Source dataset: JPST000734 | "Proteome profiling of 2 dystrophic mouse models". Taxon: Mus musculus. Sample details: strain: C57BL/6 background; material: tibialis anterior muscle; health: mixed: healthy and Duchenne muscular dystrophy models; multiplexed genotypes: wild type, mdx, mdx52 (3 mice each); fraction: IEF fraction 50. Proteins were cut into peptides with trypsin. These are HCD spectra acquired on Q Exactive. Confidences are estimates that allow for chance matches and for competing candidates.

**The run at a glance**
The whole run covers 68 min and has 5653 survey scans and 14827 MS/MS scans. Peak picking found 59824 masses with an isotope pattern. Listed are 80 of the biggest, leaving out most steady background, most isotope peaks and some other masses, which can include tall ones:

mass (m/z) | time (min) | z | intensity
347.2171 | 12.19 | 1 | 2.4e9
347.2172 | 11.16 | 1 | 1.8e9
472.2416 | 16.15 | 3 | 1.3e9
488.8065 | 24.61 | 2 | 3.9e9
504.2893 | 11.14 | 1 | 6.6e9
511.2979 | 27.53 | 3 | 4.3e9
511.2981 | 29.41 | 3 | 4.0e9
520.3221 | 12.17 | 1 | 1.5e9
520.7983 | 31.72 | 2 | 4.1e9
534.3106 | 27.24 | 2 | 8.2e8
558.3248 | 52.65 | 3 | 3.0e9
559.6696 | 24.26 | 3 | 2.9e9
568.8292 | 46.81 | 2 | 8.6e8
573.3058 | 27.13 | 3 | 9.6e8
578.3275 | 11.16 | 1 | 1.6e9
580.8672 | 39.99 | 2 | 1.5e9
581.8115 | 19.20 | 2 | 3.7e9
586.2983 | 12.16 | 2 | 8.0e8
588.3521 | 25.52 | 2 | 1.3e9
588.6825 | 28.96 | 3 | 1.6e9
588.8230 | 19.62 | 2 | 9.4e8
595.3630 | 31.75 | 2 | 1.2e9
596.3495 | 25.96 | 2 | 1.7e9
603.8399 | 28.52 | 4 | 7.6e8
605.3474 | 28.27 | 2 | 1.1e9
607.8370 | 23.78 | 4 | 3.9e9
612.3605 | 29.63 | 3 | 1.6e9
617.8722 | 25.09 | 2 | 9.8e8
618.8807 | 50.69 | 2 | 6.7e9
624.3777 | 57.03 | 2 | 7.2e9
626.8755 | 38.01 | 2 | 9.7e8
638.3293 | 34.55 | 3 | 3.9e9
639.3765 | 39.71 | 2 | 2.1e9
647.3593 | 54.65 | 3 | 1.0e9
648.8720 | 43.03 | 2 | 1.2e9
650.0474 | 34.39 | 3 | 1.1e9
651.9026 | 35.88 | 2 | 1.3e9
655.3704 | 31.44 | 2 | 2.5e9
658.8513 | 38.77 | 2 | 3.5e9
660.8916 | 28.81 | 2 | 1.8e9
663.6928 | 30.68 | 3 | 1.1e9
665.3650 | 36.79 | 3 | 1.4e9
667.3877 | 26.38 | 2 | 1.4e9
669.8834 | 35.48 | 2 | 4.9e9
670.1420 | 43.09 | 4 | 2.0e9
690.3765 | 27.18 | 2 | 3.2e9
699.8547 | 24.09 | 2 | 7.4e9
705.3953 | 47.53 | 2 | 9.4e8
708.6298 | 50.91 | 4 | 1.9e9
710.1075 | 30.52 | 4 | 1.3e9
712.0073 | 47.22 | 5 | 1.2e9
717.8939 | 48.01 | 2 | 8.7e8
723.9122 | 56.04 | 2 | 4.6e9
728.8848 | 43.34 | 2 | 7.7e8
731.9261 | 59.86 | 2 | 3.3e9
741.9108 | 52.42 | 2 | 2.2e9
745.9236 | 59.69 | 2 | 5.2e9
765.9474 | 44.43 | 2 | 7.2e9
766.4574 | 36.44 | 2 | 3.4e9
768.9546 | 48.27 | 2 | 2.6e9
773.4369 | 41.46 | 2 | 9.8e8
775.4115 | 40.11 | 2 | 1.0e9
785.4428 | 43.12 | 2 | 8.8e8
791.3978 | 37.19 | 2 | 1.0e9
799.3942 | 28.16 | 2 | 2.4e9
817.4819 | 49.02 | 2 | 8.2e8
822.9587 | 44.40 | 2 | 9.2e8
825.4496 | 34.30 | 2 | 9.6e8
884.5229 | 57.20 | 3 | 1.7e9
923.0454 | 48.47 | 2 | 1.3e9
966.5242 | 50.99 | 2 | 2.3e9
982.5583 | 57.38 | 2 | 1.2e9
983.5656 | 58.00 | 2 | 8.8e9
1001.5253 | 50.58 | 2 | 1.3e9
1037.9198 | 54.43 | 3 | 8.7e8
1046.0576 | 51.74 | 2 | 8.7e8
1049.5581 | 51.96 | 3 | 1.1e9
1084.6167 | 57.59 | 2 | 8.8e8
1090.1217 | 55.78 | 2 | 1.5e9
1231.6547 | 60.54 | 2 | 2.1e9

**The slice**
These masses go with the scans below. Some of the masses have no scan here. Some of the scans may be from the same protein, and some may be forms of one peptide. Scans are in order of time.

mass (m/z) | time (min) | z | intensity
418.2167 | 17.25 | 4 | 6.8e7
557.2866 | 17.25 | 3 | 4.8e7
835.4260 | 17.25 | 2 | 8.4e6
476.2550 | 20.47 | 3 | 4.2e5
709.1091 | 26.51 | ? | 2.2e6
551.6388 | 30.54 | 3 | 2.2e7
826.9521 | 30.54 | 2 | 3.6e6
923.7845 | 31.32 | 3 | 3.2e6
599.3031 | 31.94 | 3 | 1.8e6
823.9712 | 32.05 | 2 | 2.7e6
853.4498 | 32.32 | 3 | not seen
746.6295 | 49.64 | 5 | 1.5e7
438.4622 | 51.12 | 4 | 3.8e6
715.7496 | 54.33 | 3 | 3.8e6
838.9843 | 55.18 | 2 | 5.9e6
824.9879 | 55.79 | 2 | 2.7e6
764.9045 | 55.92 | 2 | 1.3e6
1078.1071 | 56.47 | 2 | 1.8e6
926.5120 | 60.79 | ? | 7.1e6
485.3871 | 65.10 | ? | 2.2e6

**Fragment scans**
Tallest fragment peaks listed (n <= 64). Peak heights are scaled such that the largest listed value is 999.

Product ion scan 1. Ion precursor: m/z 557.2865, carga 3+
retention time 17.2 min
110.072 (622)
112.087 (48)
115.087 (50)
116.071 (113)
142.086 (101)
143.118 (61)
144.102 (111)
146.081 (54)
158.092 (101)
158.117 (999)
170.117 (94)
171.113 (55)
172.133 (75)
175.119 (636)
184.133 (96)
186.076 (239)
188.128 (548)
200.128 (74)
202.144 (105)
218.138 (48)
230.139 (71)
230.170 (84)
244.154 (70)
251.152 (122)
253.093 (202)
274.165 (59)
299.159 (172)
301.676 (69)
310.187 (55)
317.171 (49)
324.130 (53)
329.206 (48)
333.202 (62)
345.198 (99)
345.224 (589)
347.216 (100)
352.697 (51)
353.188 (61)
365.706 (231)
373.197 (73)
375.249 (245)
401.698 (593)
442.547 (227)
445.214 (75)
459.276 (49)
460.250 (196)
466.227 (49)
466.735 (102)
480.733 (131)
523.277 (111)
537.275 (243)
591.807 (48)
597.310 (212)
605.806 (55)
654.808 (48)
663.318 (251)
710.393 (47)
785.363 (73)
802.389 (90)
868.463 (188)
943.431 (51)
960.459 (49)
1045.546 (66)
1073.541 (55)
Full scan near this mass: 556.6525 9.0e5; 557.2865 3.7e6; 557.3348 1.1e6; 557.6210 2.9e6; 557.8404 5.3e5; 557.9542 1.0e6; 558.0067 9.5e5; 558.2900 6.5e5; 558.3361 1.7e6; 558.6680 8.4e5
Fragment ions: 175.12 = y1 +R | 345.22 = y3 +AV | 460.25 = y4 +D | 597.31 = y5 +H | 299.16 = y5^2+ | 710.39 = y6 +L | 868.46 = y8 +SA | 345.20 = b1 +(tmt)-D | 251.15 = b2^2+ +R | 802.39 = b5 +EGD | 401.70 = b5^2+ | 445.21 = b6^2+ +S | 960.46 = b7 +A | 480.73 = b7^2+ | 1073.54 = b8 +L | 537.28 = b8^2+ | 605.81 = b9^2+ +H | 663.32 = b10^2+ +D | 158.09 = y1-17 | 785.36 = b5-17 | 943.43 = b7-17 | 654.81 = b10-17^2+ | 1045.55 = a8 | 143.12 = int(AV-28) | 171.11 = int(AV) | 253.09 = int(HD) | 324.13 = int(HDA) | 110.07 = immonium H | 112.09 = immonium R-17 | 230.17 = intact tag
Ranked matches:
  (tmt)-DREGDSALHDAVR (near certain)
From: Ankyrin repeat domain-containing protein 2 (Ankrd2, Q9WV06)

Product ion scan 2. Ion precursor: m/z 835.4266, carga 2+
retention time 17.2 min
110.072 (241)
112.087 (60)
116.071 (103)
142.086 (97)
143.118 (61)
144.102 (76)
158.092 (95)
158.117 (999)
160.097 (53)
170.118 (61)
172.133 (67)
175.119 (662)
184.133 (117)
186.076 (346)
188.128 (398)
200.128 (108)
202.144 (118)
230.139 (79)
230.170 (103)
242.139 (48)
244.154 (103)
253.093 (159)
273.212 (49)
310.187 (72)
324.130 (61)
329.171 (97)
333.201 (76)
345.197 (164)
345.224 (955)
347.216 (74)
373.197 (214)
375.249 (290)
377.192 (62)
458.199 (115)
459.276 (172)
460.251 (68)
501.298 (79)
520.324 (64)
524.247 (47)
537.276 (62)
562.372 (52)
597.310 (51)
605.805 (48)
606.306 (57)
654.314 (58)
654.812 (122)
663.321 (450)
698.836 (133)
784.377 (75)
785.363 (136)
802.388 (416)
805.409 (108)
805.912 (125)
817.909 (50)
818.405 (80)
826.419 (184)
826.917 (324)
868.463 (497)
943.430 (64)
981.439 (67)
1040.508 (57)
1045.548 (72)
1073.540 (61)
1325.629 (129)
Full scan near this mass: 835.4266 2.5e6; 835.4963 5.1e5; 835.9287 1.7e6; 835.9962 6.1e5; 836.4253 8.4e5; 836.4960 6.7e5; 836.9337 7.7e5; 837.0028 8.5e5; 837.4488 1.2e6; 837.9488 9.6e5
The same neutral mass as scan 1, at another charge and at about the same time. Recurring here: scan 1's b8^2+, b9^2+, b10^2+, y1, y3, y4, y5 and y8.
Fragment ions: 175.12 = y1 +R | 345.22 = y3 +AV | 460.25 = y4 +D | 597.31 = y5 +H | 868.46 = y8 +SAL | 1040.51 = y10 +GD | 345.20 = b1 +(tmt)-D | 501.30 = b2 +R | 802.39 = b5 +EGD | 1073.54 = b8 +SAL | 537.28 = b8^2+ | 605.81 = b9^2+ +H | 1325.63 = b10 +D | 663.32 = b10^2+ | 698.84 = b11^2+ +A | 158.09 = y1-17 | 784.38 = b5-18 | 785.36 = b5-17 | 943.43 = b7-17 | 654.31 = b10-18^2+ | 1045.55 = a8 | 826.42 = prec-18^2+ | 826.92 = prec-17^2+ | 253.09 = int(HD) | 324.13 = int(HDA) | 458.20 = int(REGD) | 110.07 = immonium H | 112.09 = immonium R-17 | 230.17 = intact tag | 606.31 = b9^2+ iso1
Ranked matches:
  (tmt)-DREGDSALHDAVR (near certain)
From: Ankyrin repeat domain-containing protein 2 (Ankrd2, Q9WV06)

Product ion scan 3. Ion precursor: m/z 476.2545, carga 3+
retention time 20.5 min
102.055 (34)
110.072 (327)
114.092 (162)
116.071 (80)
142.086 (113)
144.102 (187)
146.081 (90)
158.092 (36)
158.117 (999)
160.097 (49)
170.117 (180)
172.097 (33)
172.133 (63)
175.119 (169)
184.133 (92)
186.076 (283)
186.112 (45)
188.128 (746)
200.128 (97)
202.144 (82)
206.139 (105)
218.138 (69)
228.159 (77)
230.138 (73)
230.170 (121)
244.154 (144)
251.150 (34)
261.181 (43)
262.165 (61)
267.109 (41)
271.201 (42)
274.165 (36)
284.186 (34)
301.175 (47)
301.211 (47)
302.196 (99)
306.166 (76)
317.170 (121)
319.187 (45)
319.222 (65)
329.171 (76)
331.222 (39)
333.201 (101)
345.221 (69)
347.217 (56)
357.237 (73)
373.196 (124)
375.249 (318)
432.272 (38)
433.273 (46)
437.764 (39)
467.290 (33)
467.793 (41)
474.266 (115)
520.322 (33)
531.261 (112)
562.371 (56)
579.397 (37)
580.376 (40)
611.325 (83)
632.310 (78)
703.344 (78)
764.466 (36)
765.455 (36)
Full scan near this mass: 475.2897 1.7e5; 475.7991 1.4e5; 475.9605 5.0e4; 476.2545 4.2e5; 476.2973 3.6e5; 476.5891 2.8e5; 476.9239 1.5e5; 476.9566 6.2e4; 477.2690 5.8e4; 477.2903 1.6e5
Fragment ions: 175.12 = y1 +R | 345.22 = y3 +AV | 474.27 = y4 +E | 611.33 = y5 +H | 306.17 = y5^2+ | 531.26 = b3 +(tmt)-EGD | 632.31 = b4 +T | 703.34 = b5 +A | 158.09 = y1-17 | 102.06 = immonium E | 110.07 = immonium H | 230.17 = intact tag
Ranked matches:
  (tmt)-EGDTALHEAVR (near certain)
From: Ankyrin repeat domain-containing protein 23 (Ankrd23, Q812A3)

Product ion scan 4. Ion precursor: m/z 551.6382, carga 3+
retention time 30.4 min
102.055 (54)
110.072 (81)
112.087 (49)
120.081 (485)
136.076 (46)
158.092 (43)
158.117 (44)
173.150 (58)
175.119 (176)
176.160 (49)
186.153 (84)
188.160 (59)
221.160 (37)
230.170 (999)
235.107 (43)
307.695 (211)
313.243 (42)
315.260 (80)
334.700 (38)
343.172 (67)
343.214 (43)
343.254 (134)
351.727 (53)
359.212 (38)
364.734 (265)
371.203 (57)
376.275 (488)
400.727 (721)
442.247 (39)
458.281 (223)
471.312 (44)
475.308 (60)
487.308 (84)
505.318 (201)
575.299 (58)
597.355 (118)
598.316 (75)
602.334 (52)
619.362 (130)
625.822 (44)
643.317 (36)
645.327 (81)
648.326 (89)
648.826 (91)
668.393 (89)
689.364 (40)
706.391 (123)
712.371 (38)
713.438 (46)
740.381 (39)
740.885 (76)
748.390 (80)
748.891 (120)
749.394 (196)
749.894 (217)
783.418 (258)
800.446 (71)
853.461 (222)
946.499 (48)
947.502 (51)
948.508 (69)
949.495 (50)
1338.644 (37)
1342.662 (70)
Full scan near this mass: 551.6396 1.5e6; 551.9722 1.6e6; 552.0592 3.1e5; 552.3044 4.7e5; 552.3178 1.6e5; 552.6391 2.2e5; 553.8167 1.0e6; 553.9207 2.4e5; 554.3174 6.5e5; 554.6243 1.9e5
Fragment ions: 376.28 = y1 +K(tmt) | 505.32 = y2 +E | 619.36 = y3 +N | 706.39 = y4 +S | 853.46 = y5 +F | 598.32 = y8^2+ +RAD | 343.25 = b1 +(tmt)-I | 458.28 = b2 +D | 307.70 = b3^2+ +R | 343.21 = b4^2+ +A | 800.45 = b5 +D | 400.73 = b5^2+ | 487.31 = y2-18 | 602.33 = y3-17 | 689.36 = y4-17 | 597.36 = b3-17 | 668.39 = b4-17 | 334.70 = b4-17^2+ | 783.42 = b5-17 | 315.26 = a1 | 235.11 = int(FS) | 343.17 = int(DRA) | 102.06 = immonium E | 112.09 = immonium R-17 | 120.08 = immonium F | 230.17 = intact tag
Ranked matches:
  (tmt)-IDRADFSNEK(tmt) (near certain)
From: Acylphosphatase-2 (Acyp2, P56375)

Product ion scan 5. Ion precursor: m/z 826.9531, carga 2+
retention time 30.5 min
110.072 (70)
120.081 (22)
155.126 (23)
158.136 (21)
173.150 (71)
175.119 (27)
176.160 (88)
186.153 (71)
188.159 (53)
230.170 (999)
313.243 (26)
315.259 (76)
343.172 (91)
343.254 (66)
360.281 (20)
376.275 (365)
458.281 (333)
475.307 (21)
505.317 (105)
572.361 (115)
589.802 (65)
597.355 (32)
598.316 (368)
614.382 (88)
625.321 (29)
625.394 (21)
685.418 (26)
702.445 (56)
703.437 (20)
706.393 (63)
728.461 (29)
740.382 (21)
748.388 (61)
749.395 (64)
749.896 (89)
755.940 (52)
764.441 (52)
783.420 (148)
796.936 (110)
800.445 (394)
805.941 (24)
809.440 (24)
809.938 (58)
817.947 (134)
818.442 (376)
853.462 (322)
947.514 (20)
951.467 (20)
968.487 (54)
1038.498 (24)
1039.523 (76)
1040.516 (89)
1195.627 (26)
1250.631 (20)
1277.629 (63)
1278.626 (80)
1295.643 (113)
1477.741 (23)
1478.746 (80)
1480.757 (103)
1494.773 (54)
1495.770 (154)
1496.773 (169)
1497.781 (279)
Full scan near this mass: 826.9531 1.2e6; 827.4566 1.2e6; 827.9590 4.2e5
The same neutral mass as scan 4, at another charge and at about the same time. The peaks in common include that scan's b1, b2, b5, y1, y2, y4, y5 and y8^2+.
Fragment ions: 376.28 = y1 +K(tmt) | 505.32 = y2 +E | 706.39 = y4 +SN | 853.46 = y5 +F | 968.49 = y6 +D | 1039.52 = y7 +A | 1195.63 = y8 +R | 598.32 = y8^2+ | 343.25 = b1 +(tmt)-I | 458.28 = b2 +D | 614.38 = b3 +R | 685.42 = b4 +A | 800.45 = b5 +D | 947.51 = b6 +F | 1277.63 = b9 +SNE | 951.47 = y6-17 | 589.80 = y8-17^2+ | 597.36 = b3-17 | 783.42 = b5-17 | 315.26 = a1 | 817.95 = prec-18^2+ | 818.44 = prec-17^2+ | 343.17 = int(DRA) | 120.08 = immonium F | 230.17 = intact tag | 1278.63 = b9 iso1
Ranked matches:
  (tmt)-IDRADFSNEK(tmt) (near certain)
From: Acylphosphatase-2 (Acyp2, P56375)

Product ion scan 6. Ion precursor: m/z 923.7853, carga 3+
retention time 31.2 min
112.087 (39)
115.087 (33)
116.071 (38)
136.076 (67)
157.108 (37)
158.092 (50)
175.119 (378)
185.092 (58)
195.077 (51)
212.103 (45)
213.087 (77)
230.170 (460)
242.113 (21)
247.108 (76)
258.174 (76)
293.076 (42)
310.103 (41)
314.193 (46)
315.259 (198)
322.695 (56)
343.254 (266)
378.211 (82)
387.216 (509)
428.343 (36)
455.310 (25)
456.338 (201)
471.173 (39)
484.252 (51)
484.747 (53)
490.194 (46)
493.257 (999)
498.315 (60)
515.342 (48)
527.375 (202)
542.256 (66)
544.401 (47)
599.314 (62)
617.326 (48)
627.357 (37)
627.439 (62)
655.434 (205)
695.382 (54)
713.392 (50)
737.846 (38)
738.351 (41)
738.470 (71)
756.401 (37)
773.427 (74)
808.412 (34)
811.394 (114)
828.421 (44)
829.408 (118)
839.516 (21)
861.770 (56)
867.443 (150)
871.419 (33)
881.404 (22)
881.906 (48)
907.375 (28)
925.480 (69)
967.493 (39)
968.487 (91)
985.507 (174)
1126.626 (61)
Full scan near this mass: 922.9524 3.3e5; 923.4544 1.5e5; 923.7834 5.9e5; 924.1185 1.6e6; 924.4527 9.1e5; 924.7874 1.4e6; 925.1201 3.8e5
Fragment ions: 175.12 = y1 +R | 881.40 = y7 | 343.25 = b1 +(tmt)-L | 515.34 = b3 +TA | 773.43 = b5 +EE | 157.11 = y1-18 | 158.09 = y1-17 | 315.26 = a1 | 112.09 = immonium R-17 | 230.17 = intact tag
Ranked matches:
  (tmt)-LTAEEELERAM(ox)VEAAMEEGIFR (long shot)
  (tmt)-LTAEEELERAMVEAAM(ox)EEGIFR (long shot)
The doubt is over which residue is modified.
From: Voltage-dependent L-type calcium channel subunit alpha-1S (Cacna1s, Q02789), if the peptide is right

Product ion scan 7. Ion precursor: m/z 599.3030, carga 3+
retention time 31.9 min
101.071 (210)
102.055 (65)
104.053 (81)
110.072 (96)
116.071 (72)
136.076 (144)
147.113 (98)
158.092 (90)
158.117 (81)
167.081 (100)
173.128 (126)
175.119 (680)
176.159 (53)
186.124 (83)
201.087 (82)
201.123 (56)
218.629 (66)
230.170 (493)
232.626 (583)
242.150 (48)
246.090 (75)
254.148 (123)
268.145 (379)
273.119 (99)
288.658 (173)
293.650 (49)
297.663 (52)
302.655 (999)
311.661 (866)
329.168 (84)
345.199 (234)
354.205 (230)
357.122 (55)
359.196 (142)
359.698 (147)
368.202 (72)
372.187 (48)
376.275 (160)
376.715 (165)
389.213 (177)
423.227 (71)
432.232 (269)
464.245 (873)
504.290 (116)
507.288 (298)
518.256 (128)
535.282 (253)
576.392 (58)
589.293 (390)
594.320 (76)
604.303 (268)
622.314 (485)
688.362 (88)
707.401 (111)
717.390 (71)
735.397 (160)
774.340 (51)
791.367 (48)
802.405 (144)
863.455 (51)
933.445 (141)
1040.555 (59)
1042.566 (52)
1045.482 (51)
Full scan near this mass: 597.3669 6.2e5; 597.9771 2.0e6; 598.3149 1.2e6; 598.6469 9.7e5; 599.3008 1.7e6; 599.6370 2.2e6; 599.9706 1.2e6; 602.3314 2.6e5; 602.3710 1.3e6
Fragment ions: 175.12 = y1 +R | 389.21 = y3 +VD | 518.26 = y4 +E | 589.29 = y5 +A | 688.36 = y6 +V | 802.41 = y7 +N | 933.45 = y8 +M | 464.25 = b2 +(tmt)-D(-h2o)H | 232.63 = b2^2+ | 535.28 = b3 +A | 268.15 = b3^2+ | 622.31 = b4 +S | 311.66 = b4^2+ | 735.40 = b5 +I | 368.20 = b5^2+ | 863.46 = b6 +Q | 432.23 = b6^2+ | 604.30 = b9^2+ +MNV | 158.09 = y1-17 | 273.12 = y2-17 | 372.19 = y3-17 | 302.66 = b4-18^2+ | 717.39 = b5-18 | 359.20 = b5-18^2+ | 423.23 = b6-18^2+ | 507.29 = a3 | 594.32 = a4 | 707.40 = a5 | 173.13 = int(SI-28) | 201.09 = int(AE) | 201.12 = int(SI) | 242.15 = int(IQ) | 246.09 = int(MN) | 101.07 = immonium Q | 102.06 = immonium E | 104.05 = immonium M | 110.07 = immonium H | 230.17 = intact tag
Ranked matches:
  (tmt)-D(-h2o)HASIQMNVAEVDR (toss-up)
From: Small ribosomal subunit protein eS21 (Rps21, Q9CQR2), if the peptide is right

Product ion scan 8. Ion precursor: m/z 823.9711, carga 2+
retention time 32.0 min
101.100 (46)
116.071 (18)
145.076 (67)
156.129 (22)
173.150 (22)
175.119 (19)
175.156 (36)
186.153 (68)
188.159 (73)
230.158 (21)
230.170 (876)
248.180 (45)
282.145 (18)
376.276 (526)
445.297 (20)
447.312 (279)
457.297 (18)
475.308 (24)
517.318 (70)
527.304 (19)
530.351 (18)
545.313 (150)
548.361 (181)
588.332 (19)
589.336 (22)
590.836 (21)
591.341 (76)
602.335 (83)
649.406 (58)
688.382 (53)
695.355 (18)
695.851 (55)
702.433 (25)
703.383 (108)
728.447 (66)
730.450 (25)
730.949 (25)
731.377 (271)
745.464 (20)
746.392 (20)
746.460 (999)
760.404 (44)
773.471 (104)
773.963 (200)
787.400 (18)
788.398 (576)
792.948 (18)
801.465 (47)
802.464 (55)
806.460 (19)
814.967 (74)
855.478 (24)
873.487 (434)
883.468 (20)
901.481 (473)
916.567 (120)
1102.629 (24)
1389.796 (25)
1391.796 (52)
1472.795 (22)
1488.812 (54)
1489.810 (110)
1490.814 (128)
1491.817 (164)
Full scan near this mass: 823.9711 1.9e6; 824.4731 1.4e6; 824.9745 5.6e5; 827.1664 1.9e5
Fragment ions: 376.28 = y1 +K(tmt) | 447.31 = y2 +A | 548.36 = y3 +T | 649.41 = y4 +T | 746.46 = y5 +P | 916.57 = y7 +GI | 1102.63 = y9 +GE | 545.31 = b2 +(tmt)-SK(succ) | 602.34 = b3 +G | 731.38 = b4 +E | 788.40 = b5 +G | 901.48 = b6 +I | 530.35 = y3-18 | 728.45 = y5-18 | 527.30 = b2-18 | 883.47 = b6-18 | 517.32 = a2 | 703.38 = a4 | 760.40 = a5 | 873.49 = a6 | 814.97 = prec-18^2+ | 230.17 = intact tag
Ranked matches:
  (tmt)-SK(succ)GEGIPTTAK(tmt) (very likely)
From: Voltage-dependent L-type calcium channel subunit alpha-1S (Cacna1s, Q02789)

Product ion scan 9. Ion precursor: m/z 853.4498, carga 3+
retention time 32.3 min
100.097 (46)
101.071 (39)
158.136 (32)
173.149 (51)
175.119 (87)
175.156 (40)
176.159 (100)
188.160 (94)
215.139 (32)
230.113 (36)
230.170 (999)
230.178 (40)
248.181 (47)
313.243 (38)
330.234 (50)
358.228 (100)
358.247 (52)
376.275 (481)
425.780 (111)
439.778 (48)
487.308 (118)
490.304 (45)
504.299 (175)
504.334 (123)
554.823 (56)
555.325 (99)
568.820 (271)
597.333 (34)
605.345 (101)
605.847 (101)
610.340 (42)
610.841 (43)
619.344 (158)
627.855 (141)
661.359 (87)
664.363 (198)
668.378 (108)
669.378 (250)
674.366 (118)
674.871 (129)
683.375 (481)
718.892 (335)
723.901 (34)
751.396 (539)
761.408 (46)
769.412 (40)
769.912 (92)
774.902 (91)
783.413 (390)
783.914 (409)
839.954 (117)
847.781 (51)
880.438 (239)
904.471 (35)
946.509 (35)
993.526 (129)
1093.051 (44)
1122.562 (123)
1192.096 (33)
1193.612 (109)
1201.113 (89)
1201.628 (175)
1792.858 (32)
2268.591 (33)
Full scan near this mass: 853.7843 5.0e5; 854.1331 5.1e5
Fragment ions: 376.28 = y1 +K(tmt) | 504.33 = y2 +Q | 664.36 = y3 +C(cam) | 751.40 = y4 +S | 880.44 = y5 +E | 993.53 = y6 +L | 1122.56 = y7 +E | 1193.61 = y8 +A | 358.23 = b1 +(tmt)-Q | 358.25 = b2^2+ +K(tmt) | 439.78 = b3^2+ +Y | 504.30 = b4^2+ +E | 568.82 = b5^2+ +E | 619.34 = b6^2+ +T | 683.38 = b7^2+ +Q | 718.89 = b8^2+ +A | 783.41 = b9^2+ +E | 839.95 = b10^2+ +L | 904.47 = b11^2+ +E | 487.31 = y2-17 | 610.34 = b6-18^2+ | 674.37 = b7-18^2+ | 774.90 = b9-17^2+ | 330.23 = a1 | 847.78 = prec-17^3+ | 230.11 = int(TQ) | 101.07 = immonium Q | 230.17 = intact tag | 610.84 = b6-18^2+ iso1 | 674.87 = b7-18^2+ iso1 | 783.91 = b9^2+ iso1
Ranked matches:
  (tmt)-QK(tmt)YEETQAELESC(cam)QK(tmt) (near certain)
From: Myosin-8 (Myh8, P13542)

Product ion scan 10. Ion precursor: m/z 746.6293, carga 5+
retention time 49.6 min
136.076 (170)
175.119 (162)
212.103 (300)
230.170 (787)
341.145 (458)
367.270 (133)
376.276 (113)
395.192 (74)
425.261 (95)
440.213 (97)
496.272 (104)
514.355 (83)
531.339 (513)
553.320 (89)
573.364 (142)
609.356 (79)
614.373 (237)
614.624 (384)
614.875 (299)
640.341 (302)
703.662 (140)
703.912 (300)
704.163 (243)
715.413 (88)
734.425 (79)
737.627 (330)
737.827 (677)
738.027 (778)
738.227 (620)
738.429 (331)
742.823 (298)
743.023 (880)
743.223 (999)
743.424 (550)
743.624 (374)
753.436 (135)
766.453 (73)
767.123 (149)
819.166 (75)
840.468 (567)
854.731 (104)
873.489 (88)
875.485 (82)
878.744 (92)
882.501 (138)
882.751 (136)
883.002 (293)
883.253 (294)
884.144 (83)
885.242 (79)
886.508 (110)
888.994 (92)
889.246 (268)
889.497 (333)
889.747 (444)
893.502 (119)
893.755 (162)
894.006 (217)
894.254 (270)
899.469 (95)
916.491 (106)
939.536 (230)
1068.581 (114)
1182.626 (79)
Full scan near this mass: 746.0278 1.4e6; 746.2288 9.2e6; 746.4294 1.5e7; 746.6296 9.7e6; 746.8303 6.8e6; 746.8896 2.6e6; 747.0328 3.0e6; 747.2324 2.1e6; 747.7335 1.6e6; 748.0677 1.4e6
Fragment ions: -
Ranked matches: no reliable match

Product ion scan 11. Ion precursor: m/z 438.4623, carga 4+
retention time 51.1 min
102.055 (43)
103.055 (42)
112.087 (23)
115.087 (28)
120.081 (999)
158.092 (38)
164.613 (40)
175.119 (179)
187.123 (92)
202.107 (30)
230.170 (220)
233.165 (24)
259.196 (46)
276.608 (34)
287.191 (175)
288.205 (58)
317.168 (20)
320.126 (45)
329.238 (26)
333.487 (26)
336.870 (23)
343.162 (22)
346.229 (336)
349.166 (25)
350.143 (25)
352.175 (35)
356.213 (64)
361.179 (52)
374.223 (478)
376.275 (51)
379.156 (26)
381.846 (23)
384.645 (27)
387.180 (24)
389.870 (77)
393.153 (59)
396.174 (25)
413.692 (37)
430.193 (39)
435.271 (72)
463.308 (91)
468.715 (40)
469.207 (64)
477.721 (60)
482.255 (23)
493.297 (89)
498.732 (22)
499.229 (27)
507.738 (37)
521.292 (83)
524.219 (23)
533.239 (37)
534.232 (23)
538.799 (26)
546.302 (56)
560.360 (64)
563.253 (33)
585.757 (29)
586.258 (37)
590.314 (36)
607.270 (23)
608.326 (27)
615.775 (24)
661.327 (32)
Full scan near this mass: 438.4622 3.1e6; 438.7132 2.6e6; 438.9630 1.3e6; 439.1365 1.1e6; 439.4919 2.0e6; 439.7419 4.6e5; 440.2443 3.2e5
Fragment ions: 175.12 = y1 +R | 288.21 = y2 +L | 435.27 = y3 +F | 507.74 = y8^2+ | 615.78 = y10^2+ +SE | 287.19 = b1 +(tmt)-G | 374.22 = b2 +S | 521.29 = b3 +F | 608.33 = b4 +S | 158.09 = y1-17 | 350.14 = y5-17^2+ | 498.73 = y8-18^2+ | 499.23 = y8-17^2+ | 563.25 = y9-18^2+ | 356.21 = b2-18 | 590.31 = b4-18 | 259.20 = a1 | 346.23 = a2 | 493.30 = a3 | 102.06 = immonium E | 112.09 = immonium R-17 | 120.08 = immonium F | 230.17 = intact tag
Ranked matches:
  (tmt)-GSFSEQGINEFLR + a calcium ion in place of two protons (+37.947 Da) (site open) (very likely)
From: Protein disulfide-isomerase A6 (Pdia6, Q922R8)

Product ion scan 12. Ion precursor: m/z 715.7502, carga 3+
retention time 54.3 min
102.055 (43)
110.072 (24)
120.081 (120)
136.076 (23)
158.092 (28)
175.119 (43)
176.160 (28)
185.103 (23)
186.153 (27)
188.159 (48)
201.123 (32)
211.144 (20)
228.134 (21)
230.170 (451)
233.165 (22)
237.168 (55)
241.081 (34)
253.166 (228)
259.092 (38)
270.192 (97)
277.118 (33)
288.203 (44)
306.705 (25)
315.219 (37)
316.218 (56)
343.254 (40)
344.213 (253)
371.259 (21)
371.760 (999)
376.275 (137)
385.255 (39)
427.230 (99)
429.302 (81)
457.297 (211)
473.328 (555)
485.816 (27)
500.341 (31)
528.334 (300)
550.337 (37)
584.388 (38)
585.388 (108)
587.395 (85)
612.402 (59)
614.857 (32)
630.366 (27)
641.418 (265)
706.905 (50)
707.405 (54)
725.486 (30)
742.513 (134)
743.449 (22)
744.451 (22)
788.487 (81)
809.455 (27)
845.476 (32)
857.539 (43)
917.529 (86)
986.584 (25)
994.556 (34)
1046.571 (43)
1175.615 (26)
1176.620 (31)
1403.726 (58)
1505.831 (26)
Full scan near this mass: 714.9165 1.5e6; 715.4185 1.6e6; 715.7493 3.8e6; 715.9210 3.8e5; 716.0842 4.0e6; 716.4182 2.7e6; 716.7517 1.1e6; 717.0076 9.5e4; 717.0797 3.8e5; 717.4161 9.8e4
Fragment ions: 376.28 = y1 +K(tmt) | 473.33 = y2 +P | 237.17 = y2^2+ | 315.22 = y3^2+ +R | 742.51 = y4 +I | 371.76 = y4^2+ | 857.54 = y5 +D | 485.82 = y6^2+ +L | 550.34 = y7^2+ +E | 614.86 = y8^2+ +E | 809.46 = y11^2+ +LFE | 344.21 = b1 +(tmt)-N | 457.30 = b2 +L | 528.33 = b3 +A | 641.42 = b4 +L | 788.49 = b5 +F | 917.53 = b6 +E | 1046.57 = b7 +E | 1175.62 = b8 +E | 1403.73 = b10 +LD | 612.40 = y3-17 | 306.71 = y3-17^2+ | 725.49 = y4-17 | 316.22 = a1 | 429.30 = a2 | 500.34 = a3 | 241.08 = int(EE-18) | 259.09 = int(EE) | 270.19 = int(IR) | 277.12 = int(FE) | 102.06 = immonium E | 120.08 = immonium F | 230.17 = intact tag | 1176.62 = b8 iso1
Ranked matches:
  (tmt)-NLALFEEELDIRPK(tmt) (near certain)
From: Solute carrier family 12 member 4 (Slc12a4, Q9JIS8)

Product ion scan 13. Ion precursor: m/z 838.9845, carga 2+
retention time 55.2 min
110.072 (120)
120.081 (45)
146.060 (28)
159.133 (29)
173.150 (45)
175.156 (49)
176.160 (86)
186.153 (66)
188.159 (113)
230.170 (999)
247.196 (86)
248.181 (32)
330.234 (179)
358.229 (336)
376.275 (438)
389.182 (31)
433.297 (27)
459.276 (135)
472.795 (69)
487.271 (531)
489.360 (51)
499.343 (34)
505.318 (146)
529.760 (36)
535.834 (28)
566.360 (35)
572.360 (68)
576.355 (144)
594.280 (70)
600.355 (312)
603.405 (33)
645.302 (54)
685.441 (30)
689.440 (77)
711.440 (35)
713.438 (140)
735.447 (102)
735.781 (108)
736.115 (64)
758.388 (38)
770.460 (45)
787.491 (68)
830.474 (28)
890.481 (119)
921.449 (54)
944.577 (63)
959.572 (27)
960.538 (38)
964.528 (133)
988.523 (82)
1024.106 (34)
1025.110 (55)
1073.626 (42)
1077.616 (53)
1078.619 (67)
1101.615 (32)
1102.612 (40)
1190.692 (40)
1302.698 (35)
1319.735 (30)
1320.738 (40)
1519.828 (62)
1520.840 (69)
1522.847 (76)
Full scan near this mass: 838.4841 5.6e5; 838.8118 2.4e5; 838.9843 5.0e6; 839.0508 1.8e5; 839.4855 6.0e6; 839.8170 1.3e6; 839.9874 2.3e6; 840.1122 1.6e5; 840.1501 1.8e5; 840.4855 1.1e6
Fragment ions: 376.28 = y1 +K(tmt) | 505.32 = y2 +E | 576.36 = y3 +A | 689.44 = y4 +L | 964.53 = y6 +GW(diox) | 1077.62 = y7 +L | 1190.69 = y8 +L | 1319.74 = y9 +E | 358.23 = b1 +(tmt)-Q | 487.27 = b2 +E | 600.36 = b3 +L | 713.44 = b4 +L | 770.46 = b5 +G | 988.52 = b6 +W(diox) | 1101.62 = b7 +L | 890.48 = y5-17 | 330.23 = a1 | 459.28 = a2 | 572.36 = a3 | 685.44 = a4 | 960.54 = a6 | 830.47 = prec-17^2+ | 389.18 = int(LGW(diox)) | 230.17 = intact tag | 1078.62 = y7 iso1 | 1102.61 = b7 iso1 | 1320.74 = y9 iso1
Ranked matches:
  (tmt)-QELLGW(diox)LAEK(tmt) (very likely)
From: Cytoskeleton-associated protein 5 (Ckap5, A2AGT5)

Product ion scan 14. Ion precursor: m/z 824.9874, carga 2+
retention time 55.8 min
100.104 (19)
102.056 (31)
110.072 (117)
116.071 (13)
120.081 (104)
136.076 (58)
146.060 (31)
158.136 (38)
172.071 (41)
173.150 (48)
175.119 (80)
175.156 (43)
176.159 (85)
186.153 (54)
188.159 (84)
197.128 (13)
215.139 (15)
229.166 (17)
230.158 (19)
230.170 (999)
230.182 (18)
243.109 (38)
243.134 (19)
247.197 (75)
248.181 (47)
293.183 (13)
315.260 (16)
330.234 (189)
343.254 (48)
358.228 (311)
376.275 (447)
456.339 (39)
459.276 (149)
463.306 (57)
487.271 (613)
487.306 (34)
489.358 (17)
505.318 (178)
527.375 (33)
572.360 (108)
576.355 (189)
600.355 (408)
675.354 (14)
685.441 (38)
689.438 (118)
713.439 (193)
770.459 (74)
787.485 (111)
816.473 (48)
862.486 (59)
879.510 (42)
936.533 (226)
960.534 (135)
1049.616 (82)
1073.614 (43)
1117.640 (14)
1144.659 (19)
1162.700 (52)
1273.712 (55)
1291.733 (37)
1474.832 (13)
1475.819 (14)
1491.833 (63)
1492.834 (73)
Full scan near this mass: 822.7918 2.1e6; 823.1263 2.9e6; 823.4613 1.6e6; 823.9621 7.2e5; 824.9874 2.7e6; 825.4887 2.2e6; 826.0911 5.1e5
Against scan 13, this peptide measures about 27.99 Da lighter. Recurring here: that scan's b2, b3, b4, b5, y1, y2, y3 and y4. Moved by the same mass: that scan's b6 to 960.53, b7 to 1073.61, y6 to 936.53, y7 to 1049.62, y8 to 1162.70.
Fragment ions: 376.28 = y1 +K(tmt) | 505.32 = y2 +E | 576.36 = y3 +A | 689.44 = y4 +L | 879.51 = y5 +W(kyn) | 936.53 = y6 +G | 1049.62 = y7 +L | 1162.70 = y8 +L | 1291.73 = y9 +E | 358.23 = b1 +(tmt)-Q | 487.27 = b2 +E | 600.36 = b3 +L | 713.44 = b4 +L | 770.46 = b5 +G | 960.53 = b6 +W(kyn) | 1073.61 = b7 +L | 1144.66 = b8 +A | 487.31 = y2-18 | 862.49 = y5-17 | 330.23 = a1 | 459.28 = a2 | 572.36 = a3 | 685.44 = a4 | 816.47 = prec-17^2+ | 215.14 = int(EL-28) | 243.13 = int(EL) | 102.06 = immonium E | 230.17 = intact tag
Ranked matches:
  (tmt)-QELLGW(kyn)LAEK(tmt) (very likely)
From: Cytoskeleton-associated protein 5 (Ckap5, A2AGT5)

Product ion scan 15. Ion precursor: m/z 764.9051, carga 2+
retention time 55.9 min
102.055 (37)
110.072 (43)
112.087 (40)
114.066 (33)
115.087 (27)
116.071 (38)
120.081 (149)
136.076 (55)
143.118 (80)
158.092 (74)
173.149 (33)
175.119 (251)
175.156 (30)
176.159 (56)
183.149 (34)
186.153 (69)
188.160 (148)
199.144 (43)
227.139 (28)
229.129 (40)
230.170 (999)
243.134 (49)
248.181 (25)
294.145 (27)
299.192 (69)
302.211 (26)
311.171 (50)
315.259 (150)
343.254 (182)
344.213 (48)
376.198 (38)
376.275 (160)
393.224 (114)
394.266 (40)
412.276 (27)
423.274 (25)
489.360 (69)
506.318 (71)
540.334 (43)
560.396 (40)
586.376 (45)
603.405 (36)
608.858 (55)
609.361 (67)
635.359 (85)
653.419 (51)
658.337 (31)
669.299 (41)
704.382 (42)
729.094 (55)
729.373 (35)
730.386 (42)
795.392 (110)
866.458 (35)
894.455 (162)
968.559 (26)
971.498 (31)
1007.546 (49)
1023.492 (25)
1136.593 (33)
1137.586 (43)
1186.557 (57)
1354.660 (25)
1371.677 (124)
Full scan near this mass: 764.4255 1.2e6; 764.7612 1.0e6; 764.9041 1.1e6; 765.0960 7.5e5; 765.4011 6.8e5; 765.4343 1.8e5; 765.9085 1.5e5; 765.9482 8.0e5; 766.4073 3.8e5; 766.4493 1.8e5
Fragment ions: 175.12 = y1 +R | 393.22 = y3 +FA | 1023.49 = y8 | 1186.56 = y9 +Y | 343.25 = b1 +(tmt)-L | 506.32 = b2 +Y | 635.36 = b3 +E | 795.39 = b4 +C(cam) | 894.46 = b5 +V | 1007.55 = b6 +L | 1136.59 = b7 +E | 158.09 = y1-17 | 229.13 = y2-17 | 376.20 = y3-17 | 315.26 = a1 | 102.06 = immonium E | 112.09 = immonium R-17 | 120.08 = immonium F | 136.08 = immonium Y | 230.17 = intact tag
Ranked matches:
  (tmt)-LYEC(cam)VLEFAR (near certain)
From: Mediator of RNA polymerase II transcription subunit 14 (Med14, A2ABV5)

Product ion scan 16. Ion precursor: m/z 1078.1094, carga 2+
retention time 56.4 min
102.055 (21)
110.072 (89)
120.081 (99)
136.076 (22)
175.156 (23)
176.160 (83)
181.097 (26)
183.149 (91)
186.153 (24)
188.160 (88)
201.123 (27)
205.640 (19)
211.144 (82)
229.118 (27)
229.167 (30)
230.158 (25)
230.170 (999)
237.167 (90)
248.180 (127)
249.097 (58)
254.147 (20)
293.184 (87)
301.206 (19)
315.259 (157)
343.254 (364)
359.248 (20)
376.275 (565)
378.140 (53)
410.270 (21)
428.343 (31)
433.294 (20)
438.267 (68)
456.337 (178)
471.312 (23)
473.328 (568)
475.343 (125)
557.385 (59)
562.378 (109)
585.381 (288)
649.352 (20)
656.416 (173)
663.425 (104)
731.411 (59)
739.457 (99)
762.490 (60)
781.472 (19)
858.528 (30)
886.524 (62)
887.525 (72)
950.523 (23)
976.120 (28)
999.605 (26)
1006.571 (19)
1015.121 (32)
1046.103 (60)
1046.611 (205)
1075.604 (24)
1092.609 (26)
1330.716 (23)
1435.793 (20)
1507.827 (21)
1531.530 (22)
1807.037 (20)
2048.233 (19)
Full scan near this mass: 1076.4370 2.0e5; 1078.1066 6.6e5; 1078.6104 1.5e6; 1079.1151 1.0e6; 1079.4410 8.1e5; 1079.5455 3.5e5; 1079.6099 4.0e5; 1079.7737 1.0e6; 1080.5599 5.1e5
Fragment ions: 376.28 = y1 +K(tmt) | 475.34 = y2 +V | 562.38 = y3 +S | 663.43 = y4 +T | 762.49 = y5 +V | 1092.61 = y8 +SNE | 343.25 = b1 +(tmt)-L | 456.34 = b2 +L | 585.38 = b3 +E | 656.42 = b4 +A | 950.52 = b6 +M(ox)F | 359.25 = y1-17 | 1435.79 = y11-64 | 739.46 = b5-64 | 886.52 = b6-64 | 999.61 = b7-64 | 315.26 = a1 | 428.34 = a2 | 557.39 = a3 | 1046.10 = prec-64^2+ | 102.06 = immonium E | 120.08 = immonium F | 230.17 = intact tag
Ranked matches:
  (tmt)-LLEAM(ox)FLSNEVTSVK(tmt) (near certain)
From: Tumor necrosis factor alpha-induced protein 2 (Tnfaip2, Q61333)

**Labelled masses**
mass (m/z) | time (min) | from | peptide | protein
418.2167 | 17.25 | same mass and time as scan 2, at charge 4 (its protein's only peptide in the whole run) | (tmt)-DREGDSALHDAVR | Ankrd2 (rests on one peptide)
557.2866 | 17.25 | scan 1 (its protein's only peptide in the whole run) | (tmt)-DREGDSALHDAVR | Ankrd2 (rests on one peptide)
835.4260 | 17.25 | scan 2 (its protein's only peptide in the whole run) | (tmt)-DREGDSALHDAVR | Ankrd2 (rests on one peptide)
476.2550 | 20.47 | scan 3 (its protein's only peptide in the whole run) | (tmt)-EGDTALHEAVR | Ankrd23 (rests on one peptide)
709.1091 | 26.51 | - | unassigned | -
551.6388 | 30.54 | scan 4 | (tmt)-IDRADFSNEK(tmt) | Acyp2
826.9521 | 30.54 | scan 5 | (tmt)-IDRADFSNEK(tmt) | Acyp2
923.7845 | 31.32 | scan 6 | (tmt)-LTAEEELERAM(ox)VEAAMEEGIFR (only a guess) | Cacna1s, if the peptide is right
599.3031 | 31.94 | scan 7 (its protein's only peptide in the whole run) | (tmt)-D(-h2o)HASIQMNVAEVDR (uncertain) | Rps21, if the peptide is right (rests on one peptide)
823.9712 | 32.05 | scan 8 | (tmt)-SK(succ)GEGIPTTAK(tmt) | Cacna1s
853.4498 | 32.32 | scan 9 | (tmt)-QK(tmt)YEETQAELESC(cam)QK(tmt) | Myh8
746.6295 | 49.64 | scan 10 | unassigned | -
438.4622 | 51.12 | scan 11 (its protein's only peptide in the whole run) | (tmt)-GSFSEQGINEFLR, carrying a calcium ion in place of two protons (+37.947 Da) at an undetermined site | Pdia6 (rests on one peptide)
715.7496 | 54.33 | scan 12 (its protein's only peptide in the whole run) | (tmt)-NLALFEEELDIRPK(tmt) | Slc12a4 (rests on one peptide)
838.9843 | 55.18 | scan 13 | (tmt)-QELLGW(diox)LAEK(tmt) | Ckap5
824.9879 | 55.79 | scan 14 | (tmt)-QELLGW(kyn)LAEK(tmt) | Ckap5
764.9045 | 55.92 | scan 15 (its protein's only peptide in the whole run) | (tmt)-LYEC(cam)VLEFAR | Med14 (rests on one peptide)
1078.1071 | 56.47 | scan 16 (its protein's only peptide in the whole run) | (tmt)-LLEAM(ox)FLSNEVTSVK(tmt) | Tnfaip2 (rests on one peptide)
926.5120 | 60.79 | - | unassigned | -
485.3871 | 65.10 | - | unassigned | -